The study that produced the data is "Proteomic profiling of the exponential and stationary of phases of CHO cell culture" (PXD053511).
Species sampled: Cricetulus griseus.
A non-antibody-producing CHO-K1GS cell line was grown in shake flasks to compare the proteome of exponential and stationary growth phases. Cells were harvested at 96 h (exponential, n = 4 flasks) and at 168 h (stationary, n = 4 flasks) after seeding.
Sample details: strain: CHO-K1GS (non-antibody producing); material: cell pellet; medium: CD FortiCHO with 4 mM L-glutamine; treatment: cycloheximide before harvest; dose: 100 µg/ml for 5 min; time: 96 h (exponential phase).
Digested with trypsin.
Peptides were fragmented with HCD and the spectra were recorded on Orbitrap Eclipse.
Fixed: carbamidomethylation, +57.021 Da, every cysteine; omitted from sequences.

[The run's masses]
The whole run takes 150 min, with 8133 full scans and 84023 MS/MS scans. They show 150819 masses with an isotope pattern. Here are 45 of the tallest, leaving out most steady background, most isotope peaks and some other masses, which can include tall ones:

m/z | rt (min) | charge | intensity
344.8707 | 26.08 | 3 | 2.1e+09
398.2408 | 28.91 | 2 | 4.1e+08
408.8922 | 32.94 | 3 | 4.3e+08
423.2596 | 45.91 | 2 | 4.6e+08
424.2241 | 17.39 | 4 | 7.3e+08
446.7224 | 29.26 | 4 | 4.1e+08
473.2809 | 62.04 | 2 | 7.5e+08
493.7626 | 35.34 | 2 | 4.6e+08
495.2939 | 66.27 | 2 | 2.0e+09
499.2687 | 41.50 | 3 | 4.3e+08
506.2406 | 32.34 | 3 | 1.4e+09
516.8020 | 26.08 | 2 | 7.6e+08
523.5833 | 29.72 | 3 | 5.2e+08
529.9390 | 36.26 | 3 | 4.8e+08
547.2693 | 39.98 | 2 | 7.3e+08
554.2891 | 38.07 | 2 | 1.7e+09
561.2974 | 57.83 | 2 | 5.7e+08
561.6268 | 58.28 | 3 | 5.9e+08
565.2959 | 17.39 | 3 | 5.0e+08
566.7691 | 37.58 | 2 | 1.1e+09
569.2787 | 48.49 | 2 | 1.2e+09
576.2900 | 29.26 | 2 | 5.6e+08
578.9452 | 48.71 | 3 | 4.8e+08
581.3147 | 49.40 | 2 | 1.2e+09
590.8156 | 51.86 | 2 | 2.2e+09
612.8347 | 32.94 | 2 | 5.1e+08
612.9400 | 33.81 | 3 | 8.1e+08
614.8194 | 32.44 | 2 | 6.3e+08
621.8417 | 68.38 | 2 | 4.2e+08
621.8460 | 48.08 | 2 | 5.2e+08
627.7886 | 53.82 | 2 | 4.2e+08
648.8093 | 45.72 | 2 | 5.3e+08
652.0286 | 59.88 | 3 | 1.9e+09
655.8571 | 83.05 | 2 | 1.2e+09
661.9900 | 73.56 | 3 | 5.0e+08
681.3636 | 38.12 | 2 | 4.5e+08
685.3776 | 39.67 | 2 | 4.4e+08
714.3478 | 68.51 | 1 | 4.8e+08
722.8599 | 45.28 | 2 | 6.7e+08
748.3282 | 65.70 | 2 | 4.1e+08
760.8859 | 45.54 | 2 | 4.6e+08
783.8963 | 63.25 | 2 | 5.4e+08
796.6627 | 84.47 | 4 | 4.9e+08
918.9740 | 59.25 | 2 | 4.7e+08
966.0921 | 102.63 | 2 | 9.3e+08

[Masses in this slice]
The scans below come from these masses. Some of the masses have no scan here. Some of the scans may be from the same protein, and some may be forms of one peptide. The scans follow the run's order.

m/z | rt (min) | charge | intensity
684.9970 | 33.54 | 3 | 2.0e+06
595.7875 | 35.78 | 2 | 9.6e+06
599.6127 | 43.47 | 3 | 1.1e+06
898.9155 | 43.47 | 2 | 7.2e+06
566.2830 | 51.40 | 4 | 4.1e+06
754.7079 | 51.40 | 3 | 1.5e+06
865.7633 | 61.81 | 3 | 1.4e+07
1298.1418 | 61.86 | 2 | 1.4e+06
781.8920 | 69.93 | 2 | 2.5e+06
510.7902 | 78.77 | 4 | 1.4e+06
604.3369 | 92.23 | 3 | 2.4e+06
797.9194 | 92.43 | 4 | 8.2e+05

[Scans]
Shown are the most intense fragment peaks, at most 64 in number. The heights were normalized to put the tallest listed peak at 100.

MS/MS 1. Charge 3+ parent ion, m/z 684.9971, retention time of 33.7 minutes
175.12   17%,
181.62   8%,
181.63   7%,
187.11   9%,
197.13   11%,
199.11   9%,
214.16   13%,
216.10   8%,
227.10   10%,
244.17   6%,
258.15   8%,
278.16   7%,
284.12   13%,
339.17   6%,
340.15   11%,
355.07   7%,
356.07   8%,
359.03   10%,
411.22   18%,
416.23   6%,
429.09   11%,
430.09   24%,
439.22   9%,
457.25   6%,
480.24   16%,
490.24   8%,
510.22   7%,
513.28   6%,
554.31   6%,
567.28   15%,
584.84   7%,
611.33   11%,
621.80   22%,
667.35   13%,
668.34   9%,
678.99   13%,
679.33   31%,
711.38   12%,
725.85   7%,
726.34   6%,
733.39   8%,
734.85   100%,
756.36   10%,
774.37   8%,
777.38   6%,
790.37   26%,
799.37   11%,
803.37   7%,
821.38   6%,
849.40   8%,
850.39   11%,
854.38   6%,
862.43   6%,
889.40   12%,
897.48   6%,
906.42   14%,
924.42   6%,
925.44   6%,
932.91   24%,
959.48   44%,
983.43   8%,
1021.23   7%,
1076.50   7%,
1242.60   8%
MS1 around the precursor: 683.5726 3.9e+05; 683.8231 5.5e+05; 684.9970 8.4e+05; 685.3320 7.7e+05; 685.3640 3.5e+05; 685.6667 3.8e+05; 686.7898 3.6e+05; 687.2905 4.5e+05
Leading candidate: QLDVEPEGPEPESENKQK, fairly high, 90%
Source protein: Lon protease homolog, mitochondrial (Lonp1, A0A9J7G0I4)
Marked peaks:
199.11: internal EP-CO
214.16: a2+
227.10: internal EP
258.15: y2-NH3+
284.12: internal PEG
339.17: b3-H2O+
340.15: b3-NH3+
439.22: b4-NH3+
480.24: y8++
510.22: internal PEGPE
567.28: b5-H2O+
621.80: y11++
678.99: precursor-H2O+++
679.33: precursor-NH3+++
725.85: y13-H2O++
726.34: y13-NH3++
733.39: y6+
734.85: y13++
790.37: y14-H2O++
799.37: y14++
850.39: b8-H2O+
862.43: y7+
906.42: y16++
959.48: y8+
1076.50: b10-H2O+
1242.60: y11+

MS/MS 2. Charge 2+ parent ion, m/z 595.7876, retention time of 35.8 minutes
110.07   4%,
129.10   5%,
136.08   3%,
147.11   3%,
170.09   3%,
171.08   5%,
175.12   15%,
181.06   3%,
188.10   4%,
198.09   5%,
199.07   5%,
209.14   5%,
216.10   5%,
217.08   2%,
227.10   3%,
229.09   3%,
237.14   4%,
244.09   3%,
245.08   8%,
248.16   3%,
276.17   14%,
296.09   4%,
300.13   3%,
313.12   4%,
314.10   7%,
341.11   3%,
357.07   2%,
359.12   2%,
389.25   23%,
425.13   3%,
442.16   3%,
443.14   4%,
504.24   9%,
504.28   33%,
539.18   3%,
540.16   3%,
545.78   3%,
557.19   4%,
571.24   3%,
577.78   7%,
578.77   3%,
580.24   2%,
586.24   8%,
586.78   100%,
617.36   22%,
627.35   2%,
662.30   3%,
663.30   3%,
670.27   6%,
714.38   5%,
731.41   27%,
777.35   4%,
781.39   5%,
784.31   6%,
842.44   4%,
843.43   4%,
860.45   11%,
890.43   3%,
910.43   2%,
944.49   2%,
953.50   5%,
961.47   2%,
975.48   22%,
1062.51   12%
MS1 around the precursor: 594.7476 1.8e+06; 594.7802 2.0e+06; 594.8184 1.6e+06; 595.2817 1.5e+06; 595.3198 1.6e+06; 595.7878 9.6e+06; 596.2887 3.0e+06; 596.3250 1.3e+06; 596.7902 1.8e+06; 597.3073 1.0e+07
Leading candidate: QSDENLDLTR, high, 99%
Source protein: Lon protease homolog, mitochondrial (Lonp1, A0A9J7G0I4)
Marked peaks:
175.12: y1+
188.10: a2+
198.09: b2-H2O+
199.07: b2-NH3+
216.10: b2+
217.08: internal DE-CO
244.09: internal EN
245.08: internal DE
276.17: y2+
313.12: b3-H2O+
314.10: b3-NH3+
341.11: internal DEN-H2O
359.12: internal DEN
389.25: y3+
442.16: b4-H2O+
443.14: b4-NH3+
504.28: y4+
557.19: b5-NH3+
586.78: precursor-H2O++
617.36: y5+
670.27: b6-NH3+
714.38: y6-NH3+
731.41: y6+
784.31: b7-H2O+
842.44: y7-H2O+
843.43: y7-NH3+
860.45: y7+
975.48: y8+
1062.51: y9+

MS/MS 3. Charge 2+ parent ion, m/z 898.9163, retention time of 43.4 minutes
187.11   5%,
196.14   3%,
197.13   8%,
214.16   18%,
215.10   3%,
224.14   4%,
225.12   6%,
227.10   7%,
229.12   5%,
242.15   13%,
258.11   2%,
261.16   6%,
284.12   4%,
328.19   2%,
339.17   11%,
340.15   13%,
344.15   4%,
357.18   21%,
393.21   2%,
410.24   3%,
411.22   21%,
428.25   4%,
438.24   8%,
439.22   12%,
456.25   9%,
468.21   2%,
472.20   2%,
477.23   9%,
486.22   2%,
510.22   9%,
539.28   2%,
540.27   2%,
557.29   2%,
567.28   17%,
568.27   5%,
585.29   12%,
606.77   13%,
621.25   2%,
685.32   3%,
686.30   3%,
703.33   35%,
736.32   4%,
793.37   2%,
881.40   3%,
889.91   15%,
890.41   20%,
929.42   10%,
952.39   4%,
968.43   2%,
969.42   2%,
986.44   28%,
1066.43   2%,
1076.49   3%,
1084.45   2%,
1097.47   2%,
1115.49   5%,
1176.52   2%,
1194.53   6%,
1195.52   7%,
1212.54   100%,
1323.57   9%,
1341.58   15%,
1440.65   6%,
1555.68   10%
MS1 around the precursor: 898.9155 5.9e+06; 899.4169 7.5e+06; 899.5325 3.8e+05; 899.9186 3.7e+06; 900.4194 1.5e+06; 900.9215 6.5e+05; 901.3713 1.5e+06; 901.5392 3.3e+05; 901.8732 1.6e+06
Relative to scan 1, the neutral mass is about 256.15 Da lighter. Moved by the same mass, divided by the ion's charge: that scan's y6+ to 477.23 (y4+ here), y8+ to 703.33 (y6+ here), y11+ to 986.44 (y9+ here), y13++ to 606.77 (y11++ here).
Leading candidate: QLDVEPEGPEPESENK, high, 99%
Source protein: Lon protease homolog, mitochondrial (Lonp1, A0A9J7G0I4)
Marked peaks:
187.11: internal DV-CO
214.16: a2+
215.10: internal DV
224.14: b2-H2O+
225.12: b2-NH3+
227.10: internal EP
229.12: internal LD
242.15: b2+
261.16: y2+
284.12: internal PEG
328.19: internal LDV
339.17: b3-H2O+
340.15: b3-NH3+
344.15: internal DVE
357.18: b3+
428.25: a4+
438.24: b4-H2O+
439.22: b4-NH3+
456.25: b4+
477.23: y4+
510.22: internal PEGPE
557.29: a5+
567.28: b5-H2O+
585.29: b5+
606.77: y11++
685.32: y6-H2O+
686.30: y6-NH3+
703.33: y6+
793.37: b7-H2O+
889.91: precursor-H2O++
890.41: precursor-H2O++ isotope
929.42: y8+
968.43: y9-H2O+
969.42: y9-NH3+
986.44: y9+
1076.49: b10-H2O+
1097.47: y10-H2O+
1115.49: y10+
1194.53: y11-H2O+
1195.52: y11-NH3+
1212.54: y11+
1323.57: y12-H2O+
1341.58: y12+
1440.65: y13+
1555.68: y14+

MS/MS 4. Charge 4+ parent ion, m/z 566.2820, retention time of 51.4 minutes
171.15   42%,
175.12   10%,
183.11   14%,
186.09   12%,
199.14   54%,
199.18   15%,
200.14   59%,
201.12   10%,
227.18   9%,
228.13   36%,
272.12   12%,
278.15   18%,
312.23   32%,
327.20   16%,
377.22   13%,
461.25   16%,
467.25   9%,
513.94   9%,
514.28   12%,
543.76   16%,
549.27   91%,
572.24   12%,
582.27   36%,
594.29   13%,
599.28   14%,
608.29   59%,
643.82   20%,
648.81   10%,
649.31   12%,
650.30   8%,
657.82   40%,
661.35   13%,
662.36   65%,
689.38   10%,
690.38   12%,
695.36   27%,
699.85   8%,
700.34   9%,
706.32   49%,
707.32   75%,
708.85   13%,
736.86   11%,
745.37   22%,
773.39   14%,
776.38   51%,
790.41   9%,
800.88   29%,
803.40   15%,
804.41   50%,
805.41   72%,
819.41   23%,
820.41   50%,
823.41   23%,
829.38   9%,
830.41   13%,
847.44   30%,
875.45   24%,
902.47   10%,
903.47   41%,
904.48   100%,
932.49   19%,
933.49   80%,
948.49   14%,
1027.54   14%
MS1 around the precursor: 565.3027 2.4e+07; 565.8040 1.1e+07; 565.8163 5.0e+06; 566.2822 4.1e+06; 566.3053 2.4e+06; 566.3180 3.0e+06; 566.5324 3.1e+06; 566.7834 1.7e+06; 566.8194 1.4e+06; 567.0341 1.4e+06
Leading candidate: GNREDKEGSLEVTGQLGDVMK, high, 99%
Source protein: Lon protease homolog, mitochondrial (Lonp1, A0A9J7G0I4)
Marked peaks:
272.12: internal GDV
278.15: y2+
377.22: y3+
543.76: b10++
549.27: y5+
572.24: b5+
599.28: b11-H2O++
608.29: b11++
648.81: b12-H2O++
649.31: b12-NH3++
657.82: b12++
662.36: y6+
700.34: b6+
736.86: b14++
773.39: y7-NH3+
790.41: y7+
800.88: b15++
829.38: b7+
830.41: y8-NH3+
847.44: y8+
948.49: y9+
Apparently also in the isolation window: NLVDNITGQR (2+), giving y1+ 175.12, b2+ 228.13, b3+ 327.20, y4+ 461.25, y7+ 803.40, y8+ 902.47

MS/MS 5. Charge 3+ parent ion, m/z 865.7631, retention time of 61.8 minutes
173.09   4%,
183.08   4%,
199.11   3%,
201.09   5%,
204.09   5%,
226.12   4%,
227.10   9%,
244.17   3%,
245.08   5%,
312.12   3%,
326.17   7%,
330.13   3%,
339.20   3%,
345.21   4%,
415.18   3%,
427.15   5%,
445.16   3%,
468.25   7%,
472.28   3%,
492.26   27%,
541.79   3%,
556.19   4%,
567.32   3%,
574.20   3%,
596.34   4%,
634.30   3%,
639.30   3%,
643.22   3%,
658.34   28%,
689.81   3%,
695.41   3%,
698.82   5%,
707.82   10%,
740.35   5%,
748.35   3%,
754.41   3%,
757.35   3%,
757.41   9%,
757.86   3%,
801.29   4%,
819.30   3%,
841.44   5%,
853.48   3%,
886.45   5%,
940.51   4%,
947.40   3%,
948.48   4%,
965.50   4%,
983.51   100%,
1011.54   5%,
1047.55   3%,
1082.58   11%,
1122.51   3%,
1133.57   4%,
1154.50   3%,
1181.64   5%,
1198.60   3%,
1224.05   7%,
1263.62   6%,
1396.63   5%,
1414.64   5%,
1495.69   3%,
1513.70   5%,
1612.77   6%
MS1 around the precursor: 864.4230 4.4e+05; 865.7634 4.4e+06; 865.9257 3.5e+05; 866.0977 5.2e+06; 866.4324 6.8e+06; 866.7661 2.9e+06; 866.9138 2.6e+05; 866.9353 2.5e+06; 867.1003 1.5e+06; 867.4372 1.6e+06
Leading candidate: EAEDESGTKPQLEVVPEVPTDTPK, high, 99%
Source protein: Lon protease homolog, mitochondrial (Lonp1, A0A9J7G0I4)
Marked peaks:
173.09: a2+
183.08: b2-H2O+
199.11: internal PT
201.09: b2+
226.12: internal PQ
227.10: internal PE
244.17: y2+
245.08: internal ED
312.12: b3-H2O+
326.17: internal VPE
330.13: b3+
339.20: internal PQL
345.21: y3+
415.18: internal PTDT
427.15: b4-H2O+
445.16: b4+
468.25: internal PQLE
492.26: y9++
541.79: y10++
556.19: b5-H2O+
567.32: internal PQLEV
574.20: b5+
634.30: b12-H2O++
639.30: internal PEVPTD
643.22: b6-H2O+
658.34: y6+
698.82: b13-H2O++
707.82: b13++
748.35: b14-H2O++
757.35: b14++
757.41: y7+
757.86: b14++ isotope
801.29: b8-H2O+
819.30: b8+
886.45: y8+
947.40: b9+
965.50: y9-H2O+
983.51: y9+
1011.54: y19++
1082.58: y10+
1154.50: b11-H2O+
1181.64: y11+
1396.63: b13-H2O+
1414.64: b13+
1495.69: b14-H2O+
1513.70: b14+
1612.77: b15+
Apparently also in the isolation window: NSGPISEVNAGFSPEVK (2+), giving y4+ 472.28, y9+ 948.48, y10+ 1047.55, y12+ 1263.62

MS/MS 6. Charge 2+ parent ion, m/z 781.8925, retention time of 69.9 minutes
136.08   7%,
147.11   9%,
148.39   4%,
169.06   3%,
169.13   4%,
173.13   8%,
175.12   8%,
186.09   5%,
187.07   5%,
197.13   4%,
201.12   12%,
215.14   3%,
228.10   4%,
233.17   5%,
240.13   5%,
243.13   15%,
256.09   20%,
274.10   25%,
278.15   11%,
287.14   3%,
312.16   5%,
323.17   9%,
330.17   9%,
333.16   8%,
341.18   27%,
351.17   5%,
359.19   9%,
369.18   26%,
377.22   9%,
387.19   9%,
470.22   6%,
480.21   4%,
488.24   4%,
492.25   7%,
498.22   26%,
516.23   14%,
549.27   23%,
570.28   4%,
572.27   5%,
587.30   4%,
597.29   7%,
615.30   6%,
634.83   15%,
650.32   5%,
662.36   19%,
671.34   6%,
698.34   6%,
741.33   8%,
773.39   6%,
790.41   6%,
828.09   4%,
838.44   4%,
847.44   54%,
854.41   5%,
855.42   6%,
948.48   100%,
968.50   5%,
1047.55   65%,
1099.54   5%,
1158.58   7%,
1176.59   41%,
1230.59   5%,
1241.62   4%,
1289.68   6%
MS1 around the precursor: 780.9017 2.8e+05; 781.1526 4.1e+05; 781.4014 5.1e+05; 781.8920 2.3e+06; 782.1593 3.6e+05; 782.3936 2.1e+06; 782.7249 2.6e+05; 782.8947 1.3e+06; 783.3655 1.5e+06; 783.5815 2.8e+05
Relative to scan 4, the neutral mass is about 699.33 Da lighter. Recurring here: that scan's y2+, y3+, y5+, y6+, y7+, y8+ and y9+.
Leading candidate: EGSLEVTGQLGDVMK, high, 99%
Source protein: Lon protease homolog, mitochondrial (Lonp1, A0A9J7G0I4)
Marked peaks:
147.11: y1+
169.06: b2-H2O+
173.13: internal SL-CO
186.09: internal GQ
187.07: b2+
201.12: internal SL
215.14: internal LE-CO
243.13: internal LE
256.09: b3-H2O+
274.10: b3+
278.15: y2+
287.14: internal TGQ
312.16: internal SLE-H2O
330.17: internal SLE
359.19: a4+
369.18: b4-H2O+
377.22: y3+
387.19: b4+
488.24: a5+
492.25: y4+
498.22: b5-H2O+
516.23: b5+
549.27: y5+
587.30: a6+
597.29: b6-H2O+
615.30: b6+
662.36: y6+
698.34: b7-H2O+
790.41: y7+
847.44: y8+
948.48: y9+
1047.55: y10+
1158.58: y11-H2O+
1176.59: y11+
1289.68: y12+

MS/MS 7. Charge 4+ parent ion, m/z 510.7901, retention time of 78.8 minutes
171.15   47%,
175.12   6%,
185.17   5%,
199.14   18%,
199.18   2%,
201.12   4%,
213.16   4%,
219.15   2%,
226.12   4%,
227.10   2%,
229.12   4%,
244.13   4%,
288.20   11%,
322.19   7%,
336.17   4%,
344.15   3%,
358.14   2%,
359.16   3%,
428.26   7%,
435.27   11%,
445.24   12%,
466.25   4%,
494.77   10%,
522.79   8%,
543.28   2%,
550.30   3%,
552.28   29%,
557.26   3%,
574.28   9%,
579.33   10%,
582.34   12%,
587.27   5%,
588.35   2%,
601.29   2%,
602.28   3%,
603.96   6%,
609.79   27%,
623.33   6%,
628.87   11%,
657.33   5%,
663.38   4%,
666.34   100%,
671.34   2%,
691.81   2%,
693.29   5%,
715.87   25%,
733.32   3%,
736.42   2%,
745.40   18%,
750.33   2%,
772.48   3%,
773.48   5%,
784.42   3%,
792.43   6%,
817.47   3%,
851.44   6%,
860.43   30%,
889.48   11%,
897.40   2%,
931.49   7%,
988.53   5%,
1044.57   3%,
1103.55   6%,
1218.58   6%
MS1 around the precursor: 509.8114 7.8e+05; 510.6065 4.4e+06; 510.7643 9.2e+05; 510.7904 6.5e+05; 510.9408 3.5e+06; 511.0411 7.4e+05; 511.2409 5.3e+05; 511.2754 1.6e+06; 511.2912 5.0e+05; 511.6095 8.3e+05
Leading candidate: TKTENPLVLIDEVDKIGR, fairly high, 90%
Source protein: Lon protease homolog, mitochondrial (Lonp1, A0A9J7G0I4)
Marked peaks:
175.12: y1+
336.17: b6++
466.25: y8++
522.79: y9++
557.26: b5-NH3+
574.28: b5+
579.33: y10++
588.35: y5+
628.87: y11++
671.34: b6+
784.42: b7+
931.49: y8+
1044.57: y9+
Apparently also in the isolation window: VVLDDKDYFLFR (3+), giving b2+ 199.14, y2+ 322.19, y3+ 435.27, y4+ 582.34, y5+ 745.40, y6+ 860.43, y7+ 988.53, y8+ 1103.55, y9+ 1218.58

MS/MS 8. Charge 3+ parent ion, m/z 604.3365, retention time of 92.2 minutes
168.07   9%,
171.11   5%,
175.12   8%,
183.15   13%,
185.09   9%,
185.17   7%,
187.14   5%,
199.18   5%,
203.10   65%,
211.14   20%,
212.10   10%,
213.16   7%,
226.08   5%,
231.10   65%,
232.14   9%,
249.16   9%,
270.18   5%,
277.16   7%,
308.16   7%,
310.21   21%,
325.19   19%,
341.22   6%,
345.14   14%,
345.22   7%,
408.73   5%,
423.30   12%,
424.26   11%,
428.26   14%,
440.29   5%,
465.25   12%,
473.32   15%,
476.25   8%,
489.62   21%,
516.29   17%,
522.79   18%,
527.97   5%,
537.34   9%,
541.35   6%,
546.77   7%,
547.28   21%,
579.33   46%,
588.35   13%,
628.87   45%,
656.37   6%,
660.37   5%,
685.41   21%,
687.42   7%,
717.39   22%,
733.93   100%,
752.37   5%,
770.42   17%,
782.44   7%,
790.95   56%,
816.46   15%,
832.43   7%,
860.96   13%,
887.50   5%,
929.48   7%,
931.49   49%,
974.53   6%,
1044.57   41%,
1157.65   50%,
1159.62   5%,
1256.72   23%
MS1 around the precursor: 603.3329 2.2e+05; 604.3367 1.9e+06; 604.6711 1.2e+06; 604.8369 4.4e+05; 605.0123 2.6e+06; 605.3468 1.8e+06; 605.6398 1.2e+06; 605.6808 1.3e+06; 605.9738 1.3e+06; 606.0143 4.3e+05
Compared with scan 7, this peptide measures about 229.14 Da lighter. Shared peaks include that scan's y1+, y5+, y8+, y9+, y9++, y10++ and y11++. Shifted by that mass: scan 7's b5+ to 345.14 (b3+ here).
Leading candidate: TENPLVLIDEVDKIGR, high, 99%
Source protein: Lon protease homolog, mitochondrial (Lonp1, A0A9J7G0I4)
Marked peaks:
171.11: internal IG
175.12: y1+
183.15: internal PL-CO
185.17: internal LV-CO
203.10: a2+
211.14: internal PL
212.10: internal NP
213.16: internal LV
231.10: b2+
232.14: y2+
310.21: internal PLV
325.19: internal NPL
345.14: b3+
345.22: y3+
408.73: y7++
423.30: internal PLVL
424.26: internal NPLV
473.32: y4+
489.62: y13+++
522.79: y9++
579.33: y10++
588.35: y5+
628.87: y11++
685.41: y12++
687.42: y6+
733.93: y13++
782.44: y14-NH3++
790.95: y14++
816.46: y7+
931.49: y8+
1044.57: y9+
1157.65: y10+
1256.72: y11+

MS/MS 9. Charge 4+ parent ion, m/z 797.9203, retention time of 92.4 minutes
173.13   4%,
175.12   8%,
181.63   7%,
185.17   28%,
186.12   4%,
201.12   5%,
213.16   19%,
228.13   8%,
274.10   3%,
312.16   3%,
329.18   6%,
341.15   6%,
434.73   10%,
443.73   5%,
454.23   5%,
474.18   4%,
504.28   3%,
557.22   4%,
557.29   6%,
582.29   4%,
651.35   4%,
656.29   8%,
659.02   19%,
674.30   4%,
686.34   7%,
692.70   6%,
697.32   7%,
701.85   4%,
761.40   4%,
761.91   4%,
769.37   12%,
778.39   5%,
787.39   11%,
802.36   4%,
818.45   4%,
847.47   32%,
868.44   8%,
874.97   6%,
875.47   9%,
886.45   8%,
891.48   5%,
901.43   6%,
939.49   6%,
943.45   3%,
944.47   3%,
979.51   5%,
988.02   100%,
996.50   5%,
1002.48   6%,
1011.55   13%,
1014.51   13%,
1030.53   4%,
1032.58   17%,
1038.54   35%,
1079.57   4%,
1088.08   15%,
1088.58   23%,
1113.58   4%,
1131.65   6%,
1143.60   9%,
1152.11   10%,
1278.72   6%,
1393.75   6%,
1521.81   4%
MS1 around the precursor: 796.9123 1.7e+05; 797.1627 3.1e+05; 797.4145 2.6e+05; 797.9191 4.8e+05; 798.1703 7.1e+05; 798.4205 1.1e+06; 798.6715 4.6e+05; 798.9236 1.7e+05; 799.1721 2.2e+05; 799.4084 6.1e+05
Leading candidate: IVSGEAETVQVTPENLQDFVGKPVFTVER, high, 99%
Source protein: Lon protease homolog, mitochondrial (Lonp1, A0A9J7G0I4)
Marked peaks:
173.13: internal TV-CO
175.12: y1+
185.17: a2+
186.12: internal GK
201.12: internal TV
213.16: b2+
228.13: internal VQ
274.10: internal SGE
329.18: internal TVQ
341.15: internal PEN
454.23: internal PENL
504.28: y4+
557.29: b6+
582.29: internal PENLQ
651.35: y5+
659.02: y17+++
686.34: b7+
692.70: y18+++
697.32: internal PENLQD
761.40: y13++
761.91: y13++ isotope
769.37: b8-H2O+
787.39: b8+
847.47: y7+
868.44: b9-H2O+
874.97: y15++
875.47: y15++ isotope
886.45: b9+
939.49: y16++
979.51: y17-NH3++
988.02: y17++
996.50: b10-H2O+
1014.51: b10+
1032.58: y9+
1038.54: y18++
1079.57: y19-NH3++
1088.08: y19++
1088.58: y19++ isotope
1113.58: b11+
1131.65: y10+
1143.60: y20-NH3++
1152.11: y20++
1278.72: y11+
1393.75: y12+
1521.81: y13+

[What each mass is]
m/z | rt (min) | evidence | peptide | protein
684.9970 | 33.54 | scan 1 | QLDVEPEGPEPESENKQK | Lonp1
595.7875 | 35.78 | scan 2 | QSDENLDLTR | Lonp1
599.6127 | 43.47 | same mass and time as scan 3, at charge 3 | QLDVEPEGPEPESENK | Lonp1
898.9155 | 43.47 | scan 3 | QLDVEPEGPEPESENK | Lonp1
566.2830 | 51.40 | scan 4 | GNREDKEGSLEVTGQLGDVMK | Lonp1
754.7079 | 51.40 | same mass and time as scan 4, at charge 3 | GNREDKEGSLEVTGQLGDVMK | Lonp1
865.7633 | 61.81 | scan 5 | EAEDESGTKPQLEVVPEVPTDTPK | Lonp1
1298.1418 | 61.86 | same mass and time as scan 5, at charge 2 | EAEDESGTKPQLEVVPEVPTDTPK | Lonp1
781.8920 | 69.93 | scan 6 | EGSLEVTGQLGDVMK | Lonp1
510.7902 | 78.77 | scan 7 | TKTENPLVLIDEVDKIGR | Lonp1
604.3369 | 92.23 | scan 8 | TENPLVLIDEVDKIGR | Lonp1
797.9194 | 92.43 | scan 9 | IVSGEAETVQVTPENLQDFVGKPVFTVER | Lonp1

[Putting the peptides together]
- Scans 1, 2, 3, 4, 5, 6, 7, 8 and 9: 9 peptides of Lon protease homolog, mitochondrial (Lonp1, A0A9J7G0I4). These scans cover residues 217-234, 245-268, 473-482, 580-597, 727-755 and 791-811 of its 960 residues.